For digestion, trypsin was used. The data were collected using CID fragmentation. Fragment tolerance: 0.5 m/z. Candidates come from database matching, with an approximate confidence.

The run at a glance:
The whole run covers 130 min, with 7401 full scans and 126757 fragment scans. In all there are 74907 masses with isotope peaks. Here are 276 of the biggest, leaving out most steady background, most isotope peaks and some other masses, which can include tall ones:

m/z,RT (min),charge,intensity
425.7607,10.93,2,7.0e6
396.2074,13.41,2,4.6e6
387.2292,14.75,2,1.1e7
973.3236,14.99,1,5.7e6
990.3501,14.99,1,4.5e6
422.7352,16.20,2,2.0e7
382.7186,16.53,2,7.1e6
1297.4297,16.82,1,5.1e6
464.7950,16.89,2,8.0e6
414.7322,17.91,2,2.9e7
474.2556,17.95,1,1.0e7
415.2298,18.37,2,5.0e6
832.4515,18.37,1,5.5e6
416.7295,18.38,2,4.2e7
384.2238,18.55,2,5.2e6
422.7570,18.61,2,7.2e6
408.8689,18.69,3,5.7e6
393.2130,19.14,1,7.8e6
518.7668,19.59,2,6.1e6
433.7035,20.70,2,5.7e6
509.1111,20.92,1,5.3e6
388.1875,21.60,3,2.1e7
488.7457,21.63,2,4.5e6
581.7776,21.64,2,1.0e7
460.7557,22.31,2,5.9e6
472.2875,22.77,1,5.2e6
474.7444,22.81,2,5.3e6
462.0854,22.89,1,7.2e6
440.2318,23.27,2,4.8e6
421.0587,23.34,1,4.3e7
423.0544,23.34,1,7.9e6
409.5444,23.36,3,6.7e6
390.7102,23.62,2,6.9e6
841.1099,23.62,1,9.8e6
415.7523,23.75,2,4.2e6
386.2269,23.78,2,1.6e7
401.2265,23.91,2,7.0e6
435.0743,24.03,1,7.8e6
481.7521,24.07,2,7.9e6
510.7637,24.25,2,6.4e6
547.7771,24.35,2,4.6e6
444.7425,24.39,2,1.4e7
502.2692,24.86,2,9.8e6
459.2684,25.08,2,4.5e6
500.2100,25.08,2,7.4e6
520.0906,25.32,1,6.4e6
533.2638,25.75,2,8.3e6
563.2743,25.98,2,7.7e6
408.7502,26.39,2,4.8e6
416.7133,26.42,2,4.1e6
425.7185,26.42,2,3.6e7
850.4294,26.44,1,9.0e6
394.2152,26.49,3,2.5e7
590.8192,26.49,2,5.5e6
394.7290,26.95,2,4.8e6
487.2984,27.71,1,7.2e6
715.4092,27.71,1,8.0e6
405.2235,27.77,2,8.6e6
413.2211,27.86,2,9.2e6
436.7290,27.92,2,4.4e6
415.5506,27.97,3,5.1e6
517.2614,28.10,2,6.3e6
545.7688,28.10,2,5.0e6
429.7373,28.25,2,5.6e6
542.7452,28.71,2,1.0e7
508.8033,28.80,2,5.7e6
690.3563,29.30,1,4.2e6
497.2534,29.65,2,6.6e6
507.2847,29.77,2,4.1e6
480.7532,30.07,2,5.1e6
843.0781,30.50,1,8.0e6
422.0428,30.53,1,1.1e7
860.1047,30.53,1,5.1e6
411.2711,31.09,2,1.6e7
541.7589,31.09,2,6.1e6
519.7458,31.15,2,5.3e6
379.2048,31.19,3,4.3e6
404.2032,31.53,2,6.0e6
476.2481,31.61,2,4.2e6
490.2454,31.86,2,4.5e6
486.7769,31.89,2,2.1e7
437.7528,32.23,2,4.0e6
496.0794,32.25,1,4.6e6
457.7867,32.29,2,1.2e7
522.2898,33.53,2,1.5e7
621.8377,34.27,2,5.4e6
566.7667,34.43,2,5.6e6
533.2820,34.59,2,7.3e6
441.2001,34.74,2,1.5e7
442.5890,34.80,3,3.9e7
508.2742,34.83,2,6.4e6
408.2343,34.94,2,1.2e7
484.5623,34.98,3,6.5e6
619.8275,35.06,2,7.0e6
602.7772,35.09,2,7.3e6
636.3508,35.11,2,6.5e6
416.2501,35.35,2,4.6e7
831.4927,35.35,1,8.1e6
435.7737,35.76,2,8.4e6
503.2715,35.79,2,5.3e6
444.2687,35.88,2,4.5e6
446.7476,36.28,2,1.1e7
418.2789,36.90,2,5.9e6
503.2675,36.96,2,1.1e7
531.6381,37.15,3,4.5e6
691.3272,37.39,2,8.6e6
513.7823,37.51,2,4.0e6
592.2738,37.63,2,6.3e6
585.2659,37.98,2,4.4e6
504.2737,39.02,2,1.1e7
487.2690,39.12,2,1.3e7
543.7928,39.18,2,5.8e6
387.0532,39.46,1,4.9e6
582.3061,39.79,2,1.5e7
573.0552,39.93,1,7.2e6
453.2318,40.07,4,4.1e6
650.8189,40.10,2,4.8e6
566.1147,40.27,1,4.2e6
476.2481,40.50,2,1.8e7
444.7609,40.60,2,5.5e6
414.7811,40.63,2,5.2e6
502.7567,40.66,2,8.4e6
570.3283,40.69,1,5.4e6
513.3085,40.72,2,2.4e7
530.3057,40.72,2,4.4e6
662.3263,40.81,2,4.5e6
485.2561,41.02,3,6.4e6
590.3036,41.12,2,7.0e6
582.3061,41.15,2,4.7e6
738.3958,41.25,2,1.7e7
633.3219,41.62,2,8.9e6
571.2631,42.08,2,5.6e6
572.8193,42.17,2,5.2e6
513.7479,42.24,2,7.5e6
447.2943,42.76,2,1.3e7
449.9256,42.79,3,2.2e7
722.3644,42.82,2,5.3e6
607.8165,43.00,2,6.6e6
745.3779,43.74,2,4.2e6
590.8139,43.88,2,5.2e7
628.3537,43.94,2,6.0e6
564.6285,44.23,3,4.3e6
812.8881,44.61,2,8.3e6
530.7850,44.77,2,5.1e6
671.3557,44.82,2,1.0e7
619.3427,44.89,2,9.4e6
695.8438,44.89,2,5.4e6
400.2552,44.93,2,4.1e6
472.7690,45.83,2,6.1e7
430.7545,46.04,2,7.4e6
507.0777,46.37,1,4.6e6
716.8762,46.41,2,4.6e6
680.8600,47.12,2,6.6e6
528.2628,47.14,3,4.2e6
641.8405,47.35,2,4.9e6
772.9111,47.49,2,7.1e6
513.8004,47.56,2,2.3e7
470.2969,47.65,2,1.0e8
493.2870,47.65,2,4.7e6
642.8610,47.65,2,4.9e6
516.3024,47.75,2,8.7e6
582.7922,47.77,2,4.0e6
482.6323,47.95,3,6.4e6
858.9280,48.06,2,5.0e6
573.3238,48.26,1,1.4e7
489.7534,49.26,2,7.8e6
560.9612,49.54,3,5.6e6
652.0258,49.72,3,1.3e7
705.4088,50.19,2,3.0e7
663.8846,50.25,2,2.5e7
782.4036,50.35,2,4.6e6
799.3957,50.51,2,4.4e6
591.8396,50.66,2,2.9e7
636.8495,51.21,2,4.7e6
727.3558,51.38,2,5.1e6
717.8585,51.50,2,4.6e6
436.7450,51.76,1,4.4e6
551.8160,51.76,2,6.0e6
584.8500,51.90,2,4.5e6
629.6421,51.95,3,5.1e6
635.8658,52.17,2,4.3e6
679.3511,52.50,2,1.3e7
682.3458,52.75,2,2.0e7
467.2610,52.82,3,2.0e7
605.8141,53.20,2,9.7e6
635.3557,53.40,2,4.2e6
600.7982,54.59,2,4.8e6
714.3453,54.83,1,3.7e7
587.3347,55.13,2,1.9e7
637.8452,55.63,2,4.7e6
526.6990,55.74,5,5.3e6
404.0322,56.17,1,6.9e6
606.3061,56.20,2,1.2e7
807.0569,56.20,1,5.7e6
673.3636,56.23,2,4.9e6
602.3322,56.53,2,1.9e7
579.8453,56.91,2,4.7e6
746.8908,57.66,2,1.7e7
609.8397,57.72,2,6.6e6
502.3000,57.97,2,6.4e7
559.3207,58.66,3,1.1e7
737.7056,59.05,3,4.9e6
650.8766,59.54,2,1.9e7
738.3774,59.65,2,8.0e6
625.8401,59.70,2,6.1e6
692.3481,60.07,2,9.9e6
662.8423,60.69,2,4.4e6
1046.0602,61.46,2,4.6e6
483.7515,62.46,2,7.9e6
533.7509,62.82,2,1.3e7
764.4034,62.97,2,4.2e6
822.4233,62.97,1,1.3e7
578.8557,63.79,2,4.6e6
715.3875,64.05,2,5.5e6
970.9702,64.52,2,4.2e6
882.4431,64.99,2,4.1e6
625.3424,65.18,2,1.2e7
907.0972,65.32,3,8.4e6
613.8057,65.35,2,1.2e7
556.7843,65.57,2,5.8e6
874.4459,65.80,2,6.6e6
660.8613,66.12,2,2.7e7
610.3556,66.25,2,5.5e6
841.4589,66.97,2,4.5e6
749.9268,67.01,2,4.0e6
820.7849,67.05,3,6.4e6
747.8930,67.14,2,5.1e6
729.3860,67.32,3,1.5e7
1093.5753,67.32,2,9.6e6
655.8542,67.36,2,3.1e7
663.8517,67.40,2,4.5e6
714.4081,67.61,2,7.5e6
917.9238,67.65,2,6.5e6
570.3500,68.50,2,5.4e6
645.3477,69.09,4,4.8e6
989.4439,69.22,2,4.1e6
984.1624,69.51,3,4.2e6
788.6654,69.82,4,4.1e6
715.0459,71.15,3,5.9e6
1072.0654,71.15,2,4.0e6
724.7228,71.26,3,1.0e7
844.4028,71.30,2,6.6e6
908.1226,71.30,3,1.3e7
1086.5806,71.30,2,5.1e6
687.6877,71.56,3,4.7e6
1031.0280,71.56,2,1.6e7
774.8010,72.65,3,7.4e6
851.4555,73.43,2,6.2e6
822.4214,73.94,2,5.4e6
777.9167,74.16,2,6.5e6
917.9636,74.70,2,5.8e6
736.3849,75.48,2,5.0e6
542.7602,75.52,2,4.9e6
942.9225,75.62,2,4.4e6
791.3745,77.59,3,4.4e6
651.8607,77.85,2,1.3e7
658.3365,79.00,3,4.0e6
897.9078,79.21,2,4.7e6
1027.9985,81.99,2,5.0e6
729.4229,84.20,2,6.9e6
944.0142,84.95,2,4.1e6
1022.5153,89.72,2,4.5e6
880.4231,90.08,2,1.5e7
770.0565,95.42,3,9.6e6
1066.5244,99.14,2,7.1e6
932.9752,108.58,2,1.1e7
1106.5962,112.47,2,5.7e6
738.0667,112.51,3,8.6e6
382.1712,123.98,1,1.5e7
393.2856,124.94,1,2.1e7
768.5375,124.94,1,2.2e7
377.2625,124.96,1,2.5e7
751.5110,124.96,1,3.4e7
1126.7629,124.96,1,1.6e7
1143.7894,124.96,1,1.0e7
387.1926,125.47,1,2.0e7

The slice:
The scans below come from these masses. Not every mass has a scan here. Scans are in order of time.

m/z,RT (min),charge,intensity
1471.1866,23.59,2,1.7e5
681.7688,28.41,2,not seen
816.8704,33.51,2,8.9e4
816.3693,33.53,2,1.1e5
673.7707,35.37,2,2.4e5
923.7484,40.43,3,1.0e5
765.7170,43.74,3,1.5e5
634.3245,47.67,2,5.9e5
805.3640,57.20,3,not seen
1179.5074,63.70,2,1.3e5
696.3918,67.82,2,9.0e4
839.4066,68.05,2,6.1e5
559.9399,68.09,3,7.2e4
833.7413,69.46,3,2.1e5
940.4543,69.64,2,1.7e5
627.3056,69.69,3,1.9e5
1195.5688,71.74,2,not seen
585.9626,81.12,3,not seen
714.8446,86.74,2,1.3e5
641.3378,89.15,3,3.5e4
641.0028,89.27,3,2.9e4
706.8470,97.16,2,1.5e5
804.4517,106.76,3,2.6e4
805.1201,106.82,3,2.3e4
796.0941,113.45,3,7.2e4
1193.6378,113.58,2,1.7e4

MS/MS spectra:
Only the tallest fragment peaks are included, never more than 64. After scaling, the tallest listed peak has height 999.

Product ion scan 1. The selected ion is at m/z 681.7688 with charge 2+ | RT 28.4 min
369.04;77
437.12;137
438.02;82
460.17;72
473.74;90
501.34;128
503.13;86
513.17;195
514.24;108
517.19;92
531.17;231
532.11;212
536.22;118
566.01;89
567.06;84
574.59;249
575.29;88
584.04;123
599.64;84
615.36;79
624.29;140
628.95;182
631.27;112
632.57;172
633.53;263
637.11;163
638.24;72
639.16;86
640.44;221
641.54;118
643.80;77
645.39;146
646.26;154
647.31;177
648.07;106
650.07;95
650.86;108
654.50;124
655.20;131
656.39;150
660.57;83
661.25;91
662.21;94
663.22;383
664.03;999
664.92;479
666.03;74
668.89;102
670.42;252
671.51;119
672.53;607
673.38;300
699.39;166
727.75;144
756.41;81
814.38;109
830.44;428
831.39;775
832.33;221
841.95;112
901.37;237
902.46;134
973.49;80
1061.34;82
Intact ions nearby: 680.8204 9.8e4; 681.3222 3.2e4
Peak labels: y3 at 437.12, y4 at 536.22, y5 at 699.39, y6 at 814.38, y7 at 901.37, y8 at 1061.34, b6 at 664.03, b6-H2O at 646.26, b5-H2O or y8^2 at 531.17, p-H2O^2 at 672.53, b6 isotope at 664.92, y7 isotope at 902.46
First choice: VDSC[Carbamidomethyl]SDYVM[Oxidation]DR
ID confidence: 99%

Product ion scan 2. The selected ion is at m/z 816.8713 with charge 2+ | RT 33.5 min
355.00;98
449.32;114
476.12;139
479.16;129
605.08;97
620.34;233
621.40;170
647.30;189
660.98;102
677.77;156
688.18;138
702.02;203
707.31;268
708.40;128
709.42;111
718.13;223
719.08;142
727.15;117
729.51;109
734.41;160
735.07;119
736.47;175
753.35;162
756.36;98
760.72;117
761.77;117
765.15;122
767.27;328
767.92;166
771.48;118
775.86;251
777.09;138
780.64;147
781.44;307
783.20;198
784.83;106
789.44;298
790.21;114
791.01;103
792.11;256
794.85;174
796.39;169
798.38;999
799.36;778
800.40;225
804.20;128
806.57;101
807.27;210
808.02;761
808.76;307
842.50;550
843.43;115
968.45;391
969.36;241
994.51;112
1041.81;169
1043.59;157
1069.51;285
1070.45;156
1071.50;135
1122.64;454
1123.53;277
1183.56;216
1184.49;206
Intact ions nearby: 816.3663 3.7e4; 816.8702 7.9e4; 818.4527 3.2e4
Peak labels: y6 at 620.34, y7 at 707.31, y9 at 968.45, y10 at 1069.51, y11 at 1183.56, y14^2 at 735.07, b4 at 449.32, b6-NH3 at 647.30, y7 isotope at 708.40, y9 isotope at 969.36, y10 isotope at 1070.45
First choice: YGVENTC[Carbamidomethyl]TSGSTLSR as its M+1 isotope
ID confidence: 99%

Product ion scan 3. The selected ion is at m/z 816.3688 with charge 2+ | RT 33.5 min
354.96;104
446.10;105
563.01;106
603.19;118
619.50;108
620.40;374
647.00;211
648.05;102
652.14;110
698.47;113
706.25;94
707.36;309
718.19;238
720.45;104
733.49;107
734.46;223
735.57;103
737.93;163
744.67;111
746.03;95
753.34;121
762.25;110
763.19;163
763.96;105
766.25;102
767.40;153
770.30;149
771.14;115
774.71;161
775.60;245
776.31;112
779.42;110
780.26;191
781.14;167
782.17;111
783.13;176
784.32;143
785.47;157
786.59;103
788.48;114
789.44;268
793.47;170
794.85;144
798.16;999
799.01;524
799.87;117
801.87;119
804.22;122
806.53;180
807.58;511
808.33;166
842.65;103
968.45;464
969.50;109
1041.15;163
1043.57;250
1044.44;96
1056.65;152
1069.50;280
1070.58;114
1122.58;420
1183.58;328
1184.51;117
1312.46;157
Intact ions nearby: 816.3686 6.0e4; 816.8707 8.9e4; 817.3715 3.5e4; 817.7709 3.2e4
Peak labels: y6 at 620.40, y7 at 707.36, y9 at 968.45, y10 at 1069.50, y11 at 1183.58, y12 at 1312.46, p-H2O^2 at 807.58, y9 isotope at 969.50, y10 isotope at 1070.58, y11 isotope at 1184.51
First choice: YGVENTC[Carbamidomethyl]TSGSTLSR
ID confidence: 99%

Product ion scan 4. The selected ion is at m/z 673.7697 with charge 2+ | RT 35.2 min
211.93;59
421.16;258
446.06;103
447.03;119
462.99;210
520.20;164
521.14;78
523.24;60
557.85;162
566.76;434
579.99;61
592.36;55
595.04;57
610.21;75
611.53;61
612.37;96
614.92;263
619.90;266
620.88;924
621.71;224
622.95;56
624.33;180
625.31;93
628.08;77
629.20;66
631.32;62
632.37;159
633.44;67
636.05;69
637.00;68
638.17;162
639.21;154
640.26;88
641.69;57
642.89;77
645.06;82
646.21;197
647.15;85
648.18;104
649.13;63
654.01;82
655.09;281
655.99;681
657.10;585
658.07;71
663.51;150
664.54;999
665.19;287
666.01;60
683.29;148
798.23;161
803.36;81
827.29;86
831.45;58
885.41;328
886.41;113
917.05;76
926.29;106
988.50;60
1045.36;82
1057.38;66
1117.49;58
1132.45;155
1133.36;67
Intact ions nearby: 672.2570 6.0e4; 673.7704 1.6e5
Compared with scan 1, the neutral mass is about 16.00 Da lighter. Shifted by that mass: scan 1's y3 to 421.16, y4 to 520.20, y5 to 683.29, y6 to 798.23, y7 to 885.41.
Peak labels: y3 at 421.16, y4 at 520.20, y5 at 683.29, y6 at 798.23, y7 at 885.41, y8 at 1045.36, y8^2 at 523.24, y9 at 1132.45, y9^2 at 566.76, y10^2 at 624.33, b7 at 827.29, b8 at 926.29, b9 at 1057.38, y9-H2O^2 at 557.85, b6-H2O at 646.21, p-H2O^2 at 664.54, b6-H2O isotope at 647.15, y7 isotope at 886.41, y9 isotope at 1133.36
First choice: VDSC[Carbamidomethyl]SDYVMDR
ID confidence: 99%

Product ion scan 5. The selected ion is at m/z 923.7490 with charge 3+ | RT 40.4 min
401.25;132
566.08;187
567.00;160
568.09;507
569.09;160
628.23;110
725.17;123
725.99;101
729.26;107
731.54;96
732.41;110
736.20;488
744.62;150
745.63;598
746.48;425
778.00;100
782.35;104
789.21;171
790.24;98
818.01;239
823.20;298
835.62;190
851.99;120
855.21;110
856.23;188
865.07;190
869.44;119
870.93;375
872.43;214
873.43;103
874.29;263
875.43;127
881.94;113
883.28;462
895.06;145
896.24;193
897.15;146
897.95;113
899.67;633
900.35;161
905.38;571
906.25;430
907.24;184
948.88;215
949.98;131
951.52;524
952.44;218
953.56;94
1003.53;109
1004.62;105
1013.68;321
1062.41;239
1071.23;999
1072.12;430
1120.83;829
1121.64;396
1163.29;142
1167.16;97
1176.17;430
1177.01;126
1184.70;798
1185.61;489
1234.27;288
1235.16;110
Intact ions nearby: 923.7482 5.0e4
Peak labels: y7 at 729.26, y14^2 at 789.21, y15^2 at 870.93, y16^2 at 899.67, y17^2 at 948.88, y18^2 at 1013.68, y19^2 at 1071.23, y20^2 at 1120.83, y21^2 at 1184.70, y22^2 at 1234.27, y22^3 at 823.20, y23^3 at 856.23, b4 at 401.25, b6 at 628.23, b8 at 872.43, b8 isotope at 873.43
First choice: SDVVQVDEVGYDNC[Carbamidomethyl]DKESAISSHSK as its M+1 isotope
ID confidence: 90%

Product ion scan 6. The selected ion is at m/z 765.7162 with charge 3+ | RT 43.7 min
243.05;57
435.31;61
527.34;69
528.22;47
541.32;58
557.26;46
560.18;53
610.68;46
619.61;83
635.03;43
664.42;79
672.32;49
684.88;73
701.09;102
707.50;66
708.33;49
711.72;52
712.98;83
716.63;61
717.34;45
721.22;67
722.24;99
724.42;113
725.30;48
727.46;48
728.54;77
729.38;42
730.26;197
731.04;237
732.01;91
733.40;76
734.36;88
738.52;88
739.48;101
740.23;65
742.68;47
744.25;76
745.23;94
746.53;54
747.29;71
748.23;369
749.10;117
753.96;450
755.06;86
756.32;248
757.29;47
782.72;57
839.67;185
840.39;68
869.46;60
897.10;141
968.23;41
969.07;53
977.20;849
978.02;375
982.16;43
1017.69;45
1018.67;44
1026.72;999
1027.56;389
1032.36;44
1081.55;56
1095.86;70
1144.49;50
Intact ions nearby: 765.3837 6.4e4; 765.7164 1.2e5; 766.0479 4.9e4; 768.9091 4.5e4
Peak labels: y5 at 527.34, y7 at 756.32, y8 at 869.46, y10^2 at 541.32, y11^2 at 619.61, y12^2 at 701.09, y13^2 at 782.72, y14^2 at 839.67, y15^2 at 897.10, y16^2 at 977.20, y17^2 at 1026.72, b2 at 243.05, b6 at 731.04, y7-H2O at 738.52, y7-NH3 at 739.48, b6 isotope at 732.01, y7 isotope at 757.29
First choice: NQVC[Carbamidomethyl]DNYYRPDLTKPALAR as its M+1 isotope
ID confidence: 99%

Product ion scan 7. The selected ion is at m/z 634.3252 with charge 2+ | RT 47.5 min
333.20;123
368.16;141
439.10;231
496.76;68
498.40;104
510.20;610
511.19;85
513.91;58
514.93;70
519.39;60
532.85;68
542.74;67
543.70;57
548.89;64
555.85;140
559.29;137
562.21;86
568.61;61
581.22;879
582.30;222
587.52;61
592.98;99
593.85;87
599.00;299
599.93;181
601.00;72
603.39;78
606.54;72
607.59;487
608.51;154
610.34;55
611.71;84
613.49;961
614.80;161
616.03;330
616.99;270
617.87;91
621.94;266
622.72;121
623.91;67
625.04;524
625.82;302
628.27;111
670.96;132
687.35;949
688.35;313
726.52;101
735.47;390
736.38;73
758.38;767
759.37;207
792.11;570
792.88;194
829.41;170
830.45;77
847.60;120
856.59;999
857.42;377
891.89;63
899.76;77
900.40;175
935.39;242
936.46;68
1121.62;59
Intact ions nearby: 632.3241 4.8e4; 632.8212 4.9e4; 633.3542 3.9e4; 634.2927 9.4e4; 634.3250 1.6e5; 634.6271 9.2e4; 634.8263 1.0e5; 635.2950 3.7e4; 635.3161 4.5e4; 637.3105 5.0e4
Peak labels: y2 at 333.20, y6 at 687.35, y7 at 758.38, y8 at 829.41, y9 at 900.40, y10^2 at 514.93, b3 at 368.16, b4 at 439.10, b5 at 510.20, b6 at 581.22, b10 at 935.39, b11 at 1121.62, p-H2O^2 at 625.04, b5 isotope at 511.19, b6 isotope at 582.30, y6 isotope at 688.35, y7 isotope at 759.37, y8 isotope at 830.45, b10 isotope at 936.46
First choice: [Gln->pyro-Glu]-QQQAAAPTGVWK
ID confidence: 90%

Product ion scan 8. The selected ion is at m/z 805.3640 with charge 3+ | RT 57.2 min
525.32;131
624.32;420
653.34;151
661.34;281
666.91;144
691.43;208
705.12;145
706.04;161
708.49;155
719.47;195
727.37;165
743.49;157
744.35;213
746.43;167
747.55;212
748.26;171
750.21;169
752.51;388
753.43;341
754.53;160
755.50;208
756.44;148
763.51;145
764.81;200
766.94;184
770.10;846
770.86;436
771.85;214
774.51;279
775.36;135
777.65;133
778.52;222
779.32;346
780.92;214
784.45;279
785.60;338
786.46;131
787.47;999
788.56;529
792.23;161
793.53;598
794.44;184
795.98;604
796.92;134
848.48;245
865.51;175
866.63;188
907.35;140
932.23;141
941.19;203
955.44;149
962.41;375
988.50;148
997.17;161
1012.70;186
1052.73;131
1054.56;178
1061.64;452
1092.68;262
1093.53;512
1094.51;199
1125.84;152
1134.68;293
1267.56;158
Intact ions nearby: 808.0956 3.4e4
Peak labels: y6 at 719.47, y8 at 962.41, y9 at 1093.53, y17^2 at 997.17, y18^2 at 1061.64, b6 at 778.52, b7 at 907.35, b11^2 at 661.34, b19^2 at 1134.68, y7 or b14^2 at 848.48, y9 isotope at 1094.51
First choice: YEELDKESQAQMNEELSGWK
ID confidence: 98%

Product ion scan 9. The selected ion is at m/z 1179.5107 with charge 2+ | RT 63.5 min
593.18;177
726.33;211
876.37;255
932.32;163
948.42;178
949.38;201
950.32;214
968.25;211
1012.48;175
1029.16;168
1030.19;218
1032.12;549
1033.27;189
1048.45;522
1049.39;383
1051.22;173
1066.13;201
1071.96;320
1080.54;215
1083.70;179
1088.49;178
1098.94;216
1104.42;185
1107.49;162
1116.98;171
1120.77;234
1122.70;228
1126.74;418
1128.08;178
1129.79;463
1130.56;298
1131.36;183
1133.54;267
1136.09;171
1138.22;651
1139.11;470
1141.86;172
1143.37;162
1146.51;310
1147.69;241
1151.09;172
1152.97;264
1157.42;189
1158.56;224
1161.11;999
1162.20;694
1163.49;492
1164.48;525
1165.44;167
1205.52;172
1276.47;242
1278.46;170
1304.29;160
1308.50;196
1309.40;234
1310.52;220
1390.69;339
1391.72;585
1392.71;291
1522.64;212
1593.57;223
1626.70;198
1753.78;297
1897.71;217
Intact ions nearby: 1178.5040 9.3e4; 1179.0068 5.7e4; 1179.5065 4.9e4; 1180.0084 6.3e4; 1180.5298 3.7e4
Peak labels: no ion series assigned
First choice: no reliable match

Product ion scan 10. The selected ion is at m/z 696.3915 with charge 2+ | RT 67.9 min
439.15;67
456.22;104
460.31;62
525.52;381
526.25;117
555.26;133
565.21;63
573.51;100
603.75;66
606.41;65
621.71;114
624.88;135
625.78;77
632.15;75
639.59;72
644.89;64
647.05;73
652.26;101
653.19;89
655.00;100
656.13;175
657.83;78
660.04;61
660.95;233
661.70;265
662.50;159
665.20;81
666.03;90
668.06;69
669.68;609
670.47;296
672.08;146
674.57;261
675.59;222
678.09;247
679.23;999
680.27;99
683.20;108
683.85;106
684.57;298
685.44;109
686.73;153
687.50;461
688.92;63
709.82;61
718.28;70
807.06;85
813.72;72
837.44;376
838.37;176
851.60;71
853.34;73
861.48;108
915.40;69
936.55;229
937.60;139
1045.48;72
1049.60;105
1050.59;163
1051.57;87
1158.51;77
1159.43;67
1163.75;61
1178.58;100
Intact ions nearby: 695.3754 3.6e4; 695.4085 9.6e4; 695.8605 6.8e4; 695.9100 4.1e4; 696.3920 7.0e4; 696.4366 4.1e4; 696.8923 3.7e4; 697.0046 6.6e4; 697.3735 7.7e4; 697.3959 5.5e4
Peak labels: y4 at 460.31, y6 at 674.57, y7 at 837.44, y8 at 936.55, y9 at 1049.60, y9^2 at 525.52, y10 at 1178.58, y11^2 at 647.05, b4 at 456.22, b5 at 555.26, b6 at 718.28, b9 at 1045.48, b10 at 1158.51, b4-NH3 at 439.15, b8-NH3 at 915.40, p-H2O^2 at 687.50, y7 isotope at 838.37, y8 isotope at 937.60, b10 isotope at 1159.43
First choice: VNELVYDVLISK
ID confidence: 99%

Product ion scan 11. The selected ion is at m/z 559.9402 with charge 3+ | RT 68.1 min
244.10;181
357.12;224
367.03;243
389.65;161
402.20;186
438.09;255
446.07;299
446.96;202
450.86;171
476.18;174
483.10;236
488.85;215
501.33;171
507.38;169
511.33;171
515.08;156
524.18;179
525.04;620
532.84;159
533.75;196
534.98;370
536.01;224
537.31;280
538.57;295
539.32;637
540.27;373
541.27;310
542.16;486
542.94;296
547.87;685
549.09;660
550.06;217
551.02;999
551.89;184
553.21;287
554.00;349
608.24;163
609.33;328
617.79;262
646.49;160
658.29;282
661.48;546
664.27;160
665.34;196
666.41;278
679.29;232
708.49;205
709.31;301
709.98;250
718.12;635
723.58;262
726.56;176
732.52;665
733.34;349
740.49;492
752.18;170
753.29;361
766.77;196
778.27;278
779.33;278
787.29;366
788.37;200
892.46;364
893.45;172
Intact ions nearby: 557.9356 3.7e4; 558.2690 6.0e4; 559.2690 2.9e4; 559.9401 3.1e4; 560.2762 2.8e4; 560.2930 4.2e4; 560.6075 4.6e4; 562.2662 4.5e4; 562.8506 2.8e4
Peak labels: y3 at 402.20, y5 at 664.27, y6 at 778.27, y10^2 at 617.79, y11^2 at 661.48, y12^2 at 718.12, y13^2 at 753.29, b3 at 244.10, b4 at 357.12, b7 at 658.29, b8 at 787.29, b9^2 at 450.86, p-H2O^3 at 554.00, b8 isotope at 788.37
First choice: DGALSDVELNDFQVR
ID confidence: 99%

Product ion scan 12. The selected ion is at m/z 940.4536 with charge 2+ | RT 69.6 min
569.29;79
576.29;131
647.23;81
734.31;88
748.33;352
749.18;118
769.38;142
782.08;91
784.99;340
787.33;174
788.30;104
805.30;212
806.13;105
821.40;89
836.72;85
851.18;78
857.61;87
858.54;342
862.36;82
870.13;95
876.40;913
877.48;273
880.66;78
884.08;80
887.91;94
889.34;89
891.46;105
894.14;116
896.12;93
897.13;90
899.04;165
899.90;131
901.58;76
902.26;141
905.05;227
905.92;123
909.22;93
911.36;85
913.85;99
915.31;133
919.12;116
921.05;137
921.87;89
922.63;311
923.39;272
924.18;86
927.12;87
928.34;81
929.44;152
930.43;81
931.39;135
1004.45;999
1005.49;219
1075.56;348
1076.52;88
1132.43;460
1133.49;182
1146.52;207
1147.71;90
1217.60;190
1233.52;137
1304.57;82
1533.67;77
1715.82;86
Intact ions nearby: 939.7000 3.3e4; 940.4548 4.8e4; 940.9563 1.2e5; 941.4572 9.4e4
Peak labels: y6 at 576.29, y7 at 647.23, y8 at 748.33, y12 at 1004.45, y13 at 1075.56, y14 at 1146.52, y15 at 1217.60, b7 at 734.31, b8 at 805.30, b13 at 1132.43, b14 at 1233.52, b15 at 1304.57, b18 at 1533.67, b8-H2O at 787.33, b10-H2O at 929.44, b20-H2O at 1715.82, y10 or b9 at 876.40, p-H2O^2 at 931.39, y8 isotope at 749.18, b8-H2O isotope at 788.30, b8 isotope at 806.13, b10-H2O isotope at 930.43, y12 isotope at 1005.49, y13 isotope at 1076.52, b13 isotope at 1133.49, y14 isotope at 1147.71
First choice: FTAEDVAAAAGGATATGASLQ
ID confidence: 90%

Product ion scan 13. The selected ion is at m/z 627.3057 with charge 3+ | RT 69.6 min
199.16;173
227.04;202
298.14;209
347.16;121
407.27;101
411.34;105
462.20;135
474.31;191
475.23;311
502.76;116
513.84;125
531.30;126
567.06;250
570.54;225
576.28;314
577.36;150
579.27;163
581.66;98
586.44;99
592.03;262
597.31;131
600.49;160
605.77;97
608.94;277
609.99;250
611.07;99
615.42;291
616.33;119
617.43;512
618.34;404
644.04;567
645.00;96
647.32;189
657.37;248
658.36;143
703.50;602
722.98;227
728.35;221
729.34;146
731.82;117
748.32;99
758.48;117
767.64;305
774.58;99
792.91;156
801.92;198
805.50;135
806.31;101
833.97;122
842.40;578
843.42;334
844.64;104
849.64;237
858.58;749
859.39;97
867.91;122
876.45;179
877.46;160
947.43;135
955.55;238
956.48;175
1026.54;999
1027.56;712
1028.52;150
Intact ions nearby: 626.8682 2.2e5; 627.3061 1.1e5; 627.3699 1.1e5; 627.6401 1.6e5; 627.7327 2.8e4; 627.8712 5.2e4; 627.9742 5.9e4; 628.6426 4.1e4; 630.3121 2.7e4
Same neutral mass as scan 12, at another charge and at about the same time. The peaks in common include scan 12's b8, y6, y7 and y8.
Peak labels: y3 at 347.16, y5 at 475.23, y6 at 576.28, y7 at 647.32, y8 at 748.32, b8 at 805.50, b10 at 947.43, b10^2 at 474.31, b11^2 at 502.76, b12^2 at 531.30, b13^2 at 567.06, b14^2 at 617.43, b16^2 at 703.50, b17^2 at 731.82, b18^2 at 767.64, b15-H2O^2 at 644.04, y10 or b9 at 876.45, y6 isotope at 577.36
First choice: FTAEDVAAAAGGATATGASLQ
ID confidence: 90%

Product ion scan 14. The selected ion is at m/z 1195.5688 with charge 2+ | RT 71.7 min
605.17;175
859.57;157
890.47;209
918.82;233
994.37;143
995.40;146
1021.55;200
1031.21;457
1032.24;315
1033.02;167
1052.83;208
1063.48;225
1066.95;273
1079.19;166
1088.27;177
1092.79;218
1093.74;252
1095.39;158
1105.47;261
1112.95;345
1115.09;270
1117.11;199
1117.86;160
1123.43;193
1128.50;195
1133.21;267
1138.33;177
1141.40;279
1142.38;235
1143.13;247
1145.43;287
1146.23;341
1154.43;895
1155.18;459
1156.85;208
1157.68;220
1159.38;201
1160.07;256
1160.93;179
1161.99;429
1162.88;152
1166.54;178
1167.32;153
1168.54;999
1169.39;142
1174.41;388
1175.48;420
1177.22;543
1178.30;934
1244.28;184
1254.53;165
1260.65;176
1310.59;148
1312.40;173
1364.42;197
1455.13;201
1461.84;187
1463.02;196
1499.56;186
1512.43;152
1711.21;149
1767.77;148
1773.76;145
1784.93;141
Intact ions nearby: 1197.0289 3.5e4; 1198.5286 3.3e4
Peak labels: y6 at 605.17, y9 at 890.47, b13 at 1499.56, b16 at 1784.93, b11-H2O at 1254.53, b16-NH3 at 1767.77
First choice: AWMIDSPDEINQVATISANGEK as its M+1 isotope
ID confidence: 25%
Alternative assignments: something unlisted (75%)

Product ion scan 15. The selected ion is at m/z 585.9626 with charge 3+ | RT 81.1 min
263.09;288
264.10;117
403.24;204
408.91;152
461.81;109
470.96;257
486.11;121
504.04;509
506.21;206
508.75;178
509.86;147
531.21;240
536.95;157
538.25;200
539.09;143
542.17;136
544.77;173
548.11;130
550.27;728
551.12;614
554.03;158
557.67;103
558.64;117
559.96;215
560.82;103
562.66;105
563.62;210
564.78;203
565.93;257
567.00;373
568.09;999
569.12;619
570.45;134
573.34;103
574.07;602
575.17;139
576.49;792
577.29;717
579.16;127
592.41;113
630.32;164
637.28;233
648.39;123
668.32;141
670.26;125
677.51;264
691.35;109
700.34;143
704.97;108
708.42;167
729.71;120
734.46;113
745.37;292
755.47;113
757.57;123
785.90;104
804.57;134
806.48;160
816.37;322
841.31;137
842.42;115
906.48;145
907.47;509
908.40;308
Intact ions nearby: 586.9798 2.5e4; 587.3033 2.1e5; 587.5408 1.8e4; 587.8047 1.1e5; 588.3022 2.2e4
Peak labels: y3 at 403.24, y5 at 630.32, y6 at 745.37, y7 at 816.37, b8 at 841.31, b9^2 at 470.96, b10^2 at 506.21, b13^2 at 677.51, b5-H2O at 538.25, b6-H2O at 637.28
First choice: ETDPLVDAVADNLLDR
ID confidence: 90%

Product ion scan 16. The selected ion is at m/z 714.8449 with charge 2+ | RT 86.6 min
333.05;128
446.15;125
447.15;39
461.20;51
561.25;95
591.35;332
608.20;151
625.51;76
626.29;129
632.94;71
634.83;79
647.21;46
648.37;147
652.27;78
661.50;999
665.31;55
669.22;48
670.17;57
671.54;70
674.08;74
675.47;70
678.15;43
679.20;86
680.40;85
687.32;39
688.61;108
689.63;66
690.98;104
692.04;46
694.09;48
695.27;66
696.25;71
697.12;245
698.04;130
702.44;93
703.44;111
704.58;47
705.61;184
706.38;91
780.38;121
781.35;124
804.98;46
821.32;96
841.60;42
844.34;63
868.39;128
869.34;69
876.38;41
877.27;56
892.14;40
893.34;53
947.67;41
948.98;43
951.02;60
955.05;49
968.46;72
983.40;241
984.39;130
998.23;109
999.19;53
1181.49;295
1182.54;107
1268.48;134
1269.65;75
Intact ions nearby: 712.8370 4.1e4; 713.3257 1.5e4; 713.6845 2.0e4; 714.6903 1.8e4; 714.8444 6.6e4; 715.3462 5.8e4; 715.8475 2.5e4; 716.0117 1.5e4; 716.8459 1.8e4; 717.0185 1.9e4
Peak labels: y6 at 461.20, y7 at 608.20, y9 at 868.39, y10 at 983.40, b3 at 333.05, b4 at 446.15, b5 at 561.25, b7 at 821.32, b8 at 968.46, b11 at 1181.49, b12 at 1268.48, p-H2O^2 at 705.61, b4 isotope at 447.15, y9 isotope at 869.34, y10 isotope at 984.39, b11 isotope at 1182.54, b12 isotope at 1269.65
First choice: NFAIDFLM[Oxidation]GGVSAA
ID confidence: 50%
Alternative assignments: NFALDFLM[Oxidation]GGVSAA (50%)
Leucine and isoleucine cannot be told apart here.

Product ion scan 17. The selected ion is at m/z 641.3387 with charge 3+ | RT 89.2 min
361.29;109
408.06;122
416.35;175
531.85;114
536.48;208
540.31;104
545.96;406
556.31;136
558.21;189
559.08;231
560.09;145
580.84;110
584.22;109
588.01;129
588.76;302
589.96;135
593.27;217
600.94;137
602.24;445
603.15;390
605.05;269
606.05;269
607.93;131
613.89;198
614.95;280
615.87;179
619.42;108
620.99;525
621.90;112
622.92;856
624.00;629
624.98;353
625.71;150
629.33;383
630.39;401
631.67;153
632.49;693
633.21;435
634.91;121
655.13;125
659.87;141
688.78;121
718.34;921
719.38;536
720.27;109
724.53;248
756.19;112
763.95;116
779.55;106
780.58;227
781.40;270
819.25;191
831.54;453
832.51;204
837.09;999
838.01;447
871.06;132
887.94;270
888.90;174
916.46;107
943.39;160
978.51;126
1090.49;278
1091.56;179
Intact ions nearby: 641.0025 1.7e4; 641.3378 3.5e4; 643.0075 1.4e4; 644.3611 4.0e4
Peak labels: y3 at 361.29, y6 at 718.34, y7 at 831.54, y7^2 at 416.35, y8 at 978.51, y13^2 at 780.58, y14^2 at 837.09, b8 at 943.39, b9 at 1090.49, b9^2 at 545.96, b10^2 at 602.24, b11^2 at 659.87, b12^2 at 724.53, b15^2 or y15^2 at 887.94, y6 isotope at 719.38, y7 isotope at 832.51, b9 isotope at 1091.56
First choice: FTLTHVDEFIDELLTK as its M+1 isotope
ID confidence: 99%

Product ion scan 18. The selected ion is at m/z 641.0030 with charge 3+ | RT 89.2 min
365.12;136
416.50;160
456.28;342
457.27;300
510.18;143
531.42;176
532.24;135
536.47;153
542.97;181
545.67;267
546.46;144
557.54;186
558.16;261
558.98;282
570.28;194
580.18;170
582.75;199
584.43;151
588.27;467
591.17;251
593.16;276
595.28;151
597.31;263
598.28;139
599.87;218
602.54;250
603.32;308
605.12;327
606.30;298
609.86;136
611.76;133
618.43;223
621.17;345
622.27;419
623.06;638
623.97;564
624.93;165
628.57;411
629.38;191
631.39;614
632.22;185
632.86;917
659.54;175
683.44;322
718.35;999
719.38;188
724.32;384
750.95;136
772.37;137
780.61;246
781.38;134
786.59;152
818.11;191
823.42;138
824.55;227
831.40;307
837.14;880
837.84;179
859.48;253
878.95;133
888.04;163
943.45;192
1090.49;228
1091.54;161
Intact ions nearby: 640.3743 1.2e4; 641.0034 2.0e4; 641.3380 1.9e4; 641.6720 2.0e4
Peak labels: y5 at 603.32, y6 at 718.35, y7 at 831.40, y10^2 at 611.76, y13^2 at 780.61, y14^2 at 837.14, b8 at 943.45, b9 at 1090.49, b10^2 at 602.54, b12^2 at 724.32, y6 isotope at 719.38, b9 isotope at 1091.54
First choice: FTLTHVDEFIDELLTK
ID confidence: 99%

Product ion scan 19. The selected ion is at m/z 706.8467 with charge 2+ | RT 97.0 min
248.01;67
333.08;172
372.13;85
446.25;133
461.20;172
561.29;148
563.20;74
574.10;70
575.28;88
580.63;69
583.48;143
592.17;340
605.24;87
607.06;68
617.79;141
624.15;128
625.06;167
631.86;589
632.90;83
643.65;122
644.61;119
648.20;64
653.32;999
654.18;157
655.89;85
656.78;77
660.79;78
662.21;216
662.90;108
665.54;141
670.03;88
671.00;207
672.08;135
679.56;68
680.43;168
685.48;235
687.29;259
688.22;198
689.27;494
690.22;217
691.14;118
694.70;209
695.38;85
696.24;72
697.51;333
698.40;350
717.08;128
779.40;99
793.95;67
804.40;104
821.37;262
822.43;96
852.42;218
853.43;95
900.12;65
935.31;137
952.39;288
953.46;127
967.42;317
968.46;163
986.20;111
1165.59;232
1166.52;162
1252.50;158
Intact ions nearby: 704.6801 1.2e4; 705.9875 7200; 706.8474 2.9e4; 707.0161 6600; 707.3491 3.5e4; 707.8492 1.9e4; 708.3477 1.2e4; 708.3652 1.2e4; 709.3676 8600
Peak labels: y3 at 248.01, y6 at 461.20, y7 at 592.17, y9 at 852.42, y10 at 967.42, b3 at 333.08, b4 at 446.25, b5 at 561.29, b7 at 821.37, b8 at 952.39, b11 at 1165.59, b12 at 1252.50, y7-H2O at 574.10, y8-H2O at 687.29, b7-NH3 at 804.40, b8-NH3 at 935.31, p-H2O^2 at 697.51, b7 isotope at 822.43, y9 isotope at 853.43, b8 isotope at 953.46, y10 isotope at 968.46, b11 isotope at 1166.52
First choice: NFAIDFLMGGVSAA
ID confidence: 50%
Alternative assignments: NFALDFLMGGVSAA (50%)
Leucine and isoleucine cannot be told apart here.

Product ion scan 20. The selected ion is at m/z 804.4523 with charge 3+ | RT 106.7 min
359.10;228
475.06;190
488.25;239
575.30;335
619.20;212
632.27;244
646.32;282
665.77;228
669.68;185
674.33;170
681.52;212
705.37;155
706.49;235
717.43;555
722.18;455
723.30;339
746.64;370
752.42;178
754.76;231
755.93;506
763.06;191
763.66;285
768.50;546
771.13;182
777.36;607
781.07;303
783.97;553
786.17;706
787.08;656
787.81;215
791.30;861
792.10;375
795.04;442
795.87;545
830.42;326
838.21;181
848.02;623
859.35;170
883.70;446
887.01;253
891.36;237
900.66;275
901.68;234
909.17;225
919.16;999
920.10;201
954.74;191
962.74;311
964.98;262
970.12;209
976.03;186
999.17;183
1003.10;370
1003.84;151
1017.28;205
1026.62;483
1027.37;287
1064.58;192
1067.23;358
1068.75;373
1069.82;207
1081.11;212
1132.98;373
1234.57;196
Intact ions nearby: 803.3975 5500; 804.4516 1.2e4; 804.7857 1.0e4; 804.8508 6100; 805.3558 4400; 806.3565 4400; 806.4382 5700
Peak labels: y4 at 488.25, y5 at 575.30, y6 at 646.32, y7 at 717.43, y8 at 830.42, y10 at 1064.58, y18^2 at 964.98, b12 at 1234.57, b13^2 at 674.33, b14^2 at 755.93, b15^2 at 791.30, b16^2 at 848.02, b17^2 at 883.70, b18^2 at 919.16, b19^2 at 962.74, b21^2 at 1068.75, b22^2 at 1132.98, b20-H2O^2 at 1003.10
First choice: LQLGAPPTDDLLLYAIAASVLEK
ID confidence: 90%

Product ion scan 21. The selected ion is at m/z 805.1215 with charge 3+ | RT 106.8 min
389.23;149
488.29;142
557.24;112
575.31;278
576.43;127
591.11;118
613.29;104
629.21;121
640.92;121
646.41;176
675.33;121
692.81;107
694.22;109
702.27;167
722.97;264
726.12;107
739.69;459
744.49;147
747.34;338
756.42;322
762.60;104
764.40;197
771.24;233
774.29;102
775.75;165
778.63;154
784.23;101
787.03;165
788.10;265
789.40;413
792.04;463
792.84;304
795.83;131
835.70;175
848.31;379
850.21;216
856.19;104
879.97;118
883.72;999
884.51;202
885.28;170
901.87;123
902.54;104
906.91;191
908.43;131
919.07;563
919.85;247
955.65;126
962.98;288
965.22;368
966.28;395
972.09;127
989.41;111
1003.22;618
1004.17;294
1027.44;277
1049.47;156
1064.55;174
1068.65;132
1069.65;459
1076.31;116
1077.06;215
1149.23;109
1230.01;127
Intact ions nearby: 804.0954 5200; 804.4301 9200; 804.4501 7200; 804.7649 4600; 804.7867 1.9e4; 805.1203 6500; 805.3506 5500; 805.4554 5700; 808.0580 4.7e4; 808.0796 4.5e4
Peak labels: y3 at 389.23, y4 at 488.29, y5 at 575.31, y6 at 646.41, y10 at 1064.55, y18^2 at 965.22, b8 at 778.63, b16^2 at 848.31, b17^2 at 883.72, b18^2 at 919.07, b21^2 at 1068.65, b20-H2O^2 at 1003.22, y5 isotope at 576.43
First choice: LQLGAPPTDDLLLYAIAASVLEK as its M+2 isotope
ID confidence: 90%

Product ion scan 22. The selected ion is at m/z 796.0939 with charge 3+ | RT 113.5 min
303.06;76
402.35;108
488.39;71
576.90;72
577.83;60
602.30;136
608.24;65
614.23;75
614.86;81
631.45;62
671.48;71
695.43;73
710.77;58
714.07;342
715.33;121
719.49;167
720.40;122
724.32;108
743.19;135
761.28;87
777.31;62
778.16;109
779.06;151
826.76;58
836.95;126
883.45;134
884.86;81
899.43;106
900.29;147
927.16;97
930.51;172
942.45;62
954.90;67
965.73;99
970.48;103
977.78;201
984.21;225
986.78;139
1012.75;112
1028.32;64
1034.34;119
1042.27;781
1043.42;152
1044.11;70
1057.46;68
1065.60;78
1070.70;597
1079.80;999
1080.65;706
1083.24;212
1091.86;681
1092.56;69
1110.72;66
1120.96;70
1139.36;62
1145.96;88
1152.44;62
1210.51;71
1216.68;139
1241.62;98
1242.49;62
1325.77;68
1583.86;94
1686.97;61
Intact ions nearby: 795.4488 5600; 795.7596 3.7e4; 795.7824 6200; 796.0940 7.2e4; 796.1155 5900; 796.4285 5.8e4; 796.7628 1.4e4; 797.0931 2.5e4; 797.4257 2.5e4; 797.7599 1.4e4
Peak labels: y3 at 303.06, y4 at 402.35, y6 at 602.30, y9 at 930.51, y12^2 at 608.24, y20^2 at 986.78, y21^2 at 1079.80, b8 at 899.43, b9 at 970.48, b10 at 1057.46, b12 at 1241.62, b15 at 1583.86, b20^2 at 1042.27, b21^2 at 1091.86, y21-H2O^2 at 1070.70, b11-H2O at 1152.44, b11-H2O^2 at 576.90, b14-H2O^2 at 719.49, b17-H2O^2 at 883.45, y7 or b6 at 715.33, b12 isotope at 1242.49
First choice: NIWADDLAASLATLQSLEAVVGK as its M+1 isotope
ID confidence: 99%

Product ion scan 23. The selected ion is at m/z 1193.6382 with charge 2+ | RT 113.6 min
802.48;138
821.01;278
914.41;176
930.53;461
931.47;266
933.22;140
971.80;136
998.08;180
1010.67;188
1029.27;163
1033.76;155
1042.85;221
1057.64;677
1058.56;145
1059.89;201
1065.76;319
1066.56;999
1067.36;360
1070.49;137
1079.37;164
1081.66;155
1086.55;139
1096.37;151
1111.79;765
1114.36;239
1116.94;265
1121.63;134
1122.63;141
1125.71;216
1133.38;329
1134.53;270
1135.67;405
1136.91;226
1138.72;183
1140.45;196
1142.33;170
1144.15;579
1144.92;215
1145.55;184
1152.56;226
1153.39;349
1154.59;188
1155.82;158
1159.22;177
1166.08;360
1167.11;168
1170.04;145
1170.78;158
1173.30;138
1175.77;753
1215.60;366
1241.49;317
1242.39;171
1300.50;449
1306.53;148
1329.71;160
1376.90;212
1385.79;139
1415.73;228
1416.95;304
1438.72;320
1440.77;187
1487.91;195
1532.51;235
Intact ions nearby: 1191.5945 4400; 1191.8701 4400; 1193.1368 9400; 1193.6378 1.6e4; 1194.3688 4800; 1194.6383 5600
Peak labels: y8 at 802.48, y9 at 930.53, y12 at 1215.60, y14 at 1415.73, b10 at 1057.64, b12 at 1241.49, b11-H2O at 1152.56, y9 isotope at 931.47, b10 isotope at 1058.56, b12 isotope at 1242.39
First choice: NIWADDLAASLATLQSLEAVVGK as its M+1 isotope
ID confidence: 60%
Alternative assignments: something unlisted (40%)

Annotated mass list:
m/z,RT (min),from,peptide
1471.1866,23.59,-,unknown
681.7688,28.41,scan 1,VDSC[Carbamidomethyl]SDYVM[Oxidation]DR
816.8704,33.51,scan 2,YGVENTC[Carbamidomethyl]TSGSTLSR as its M+1 isotope
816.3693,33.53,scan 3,YGVENTC[Carbamidomethyl]TSGSTLSR
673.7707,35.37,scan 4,VDSC[Carbamidomethyl]SDYVMDR
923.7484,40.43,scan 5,SDVVQVDEVGYDNC[Carbamidomethyl]DKESAISSHSK as its M+1 isotope
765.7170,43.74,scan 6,NQVC[Carbamidomethyl]DNYYRPDLTKPALAR as its M+1 isotope
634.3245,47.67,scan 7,[Gln->pyro-Glu]-QQQAAAPTGVWK
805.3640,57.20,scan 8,YEELDKESQAQMNEELSGWK
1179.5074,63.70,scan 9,unknown
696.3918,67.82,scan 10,VNELVYDVLISK
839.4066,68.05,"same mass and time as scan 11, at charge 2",DGALSDVELNDFQVR
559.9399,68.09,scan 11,DGALSDVELNDFQVR
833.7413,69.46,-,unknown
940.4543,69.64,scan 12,FTAEDVAAAAGGATATGASLQ
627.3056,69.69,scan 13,FTAEDVAAAAGGATATGASLQ
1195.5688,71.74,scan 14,AWMIDSPDEINQVATISANGEK as its M+1 isotope (only a guess)
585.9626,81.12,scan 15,ETDPLVDAVADNLLDR
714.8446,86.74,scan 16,NFAIDFLM[Oxidation]GGVSAA (I or L uncertain)
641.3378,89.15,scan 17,FTLTHVDEFIDELLTK as its M+1 isotope
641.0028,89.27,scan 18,FTLTHVDEFIDELLTK
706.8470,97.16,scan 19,NFAIDFLMGGVSAA (I or L uncertain)
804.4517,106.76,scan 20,LQLGAPPTDDLLLYAIAASVLEK
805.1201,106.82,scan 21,LQLGAPPTDDLLLYAIAASVLEK as its M+2 isotope
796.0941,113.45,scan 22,NIWADDLAASLATLQSLEAVVGK as its M+1 isotope
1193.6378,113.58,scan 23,NIWADDLAASLATLQSLEAVVGK as its M+1 isotope (uncertain)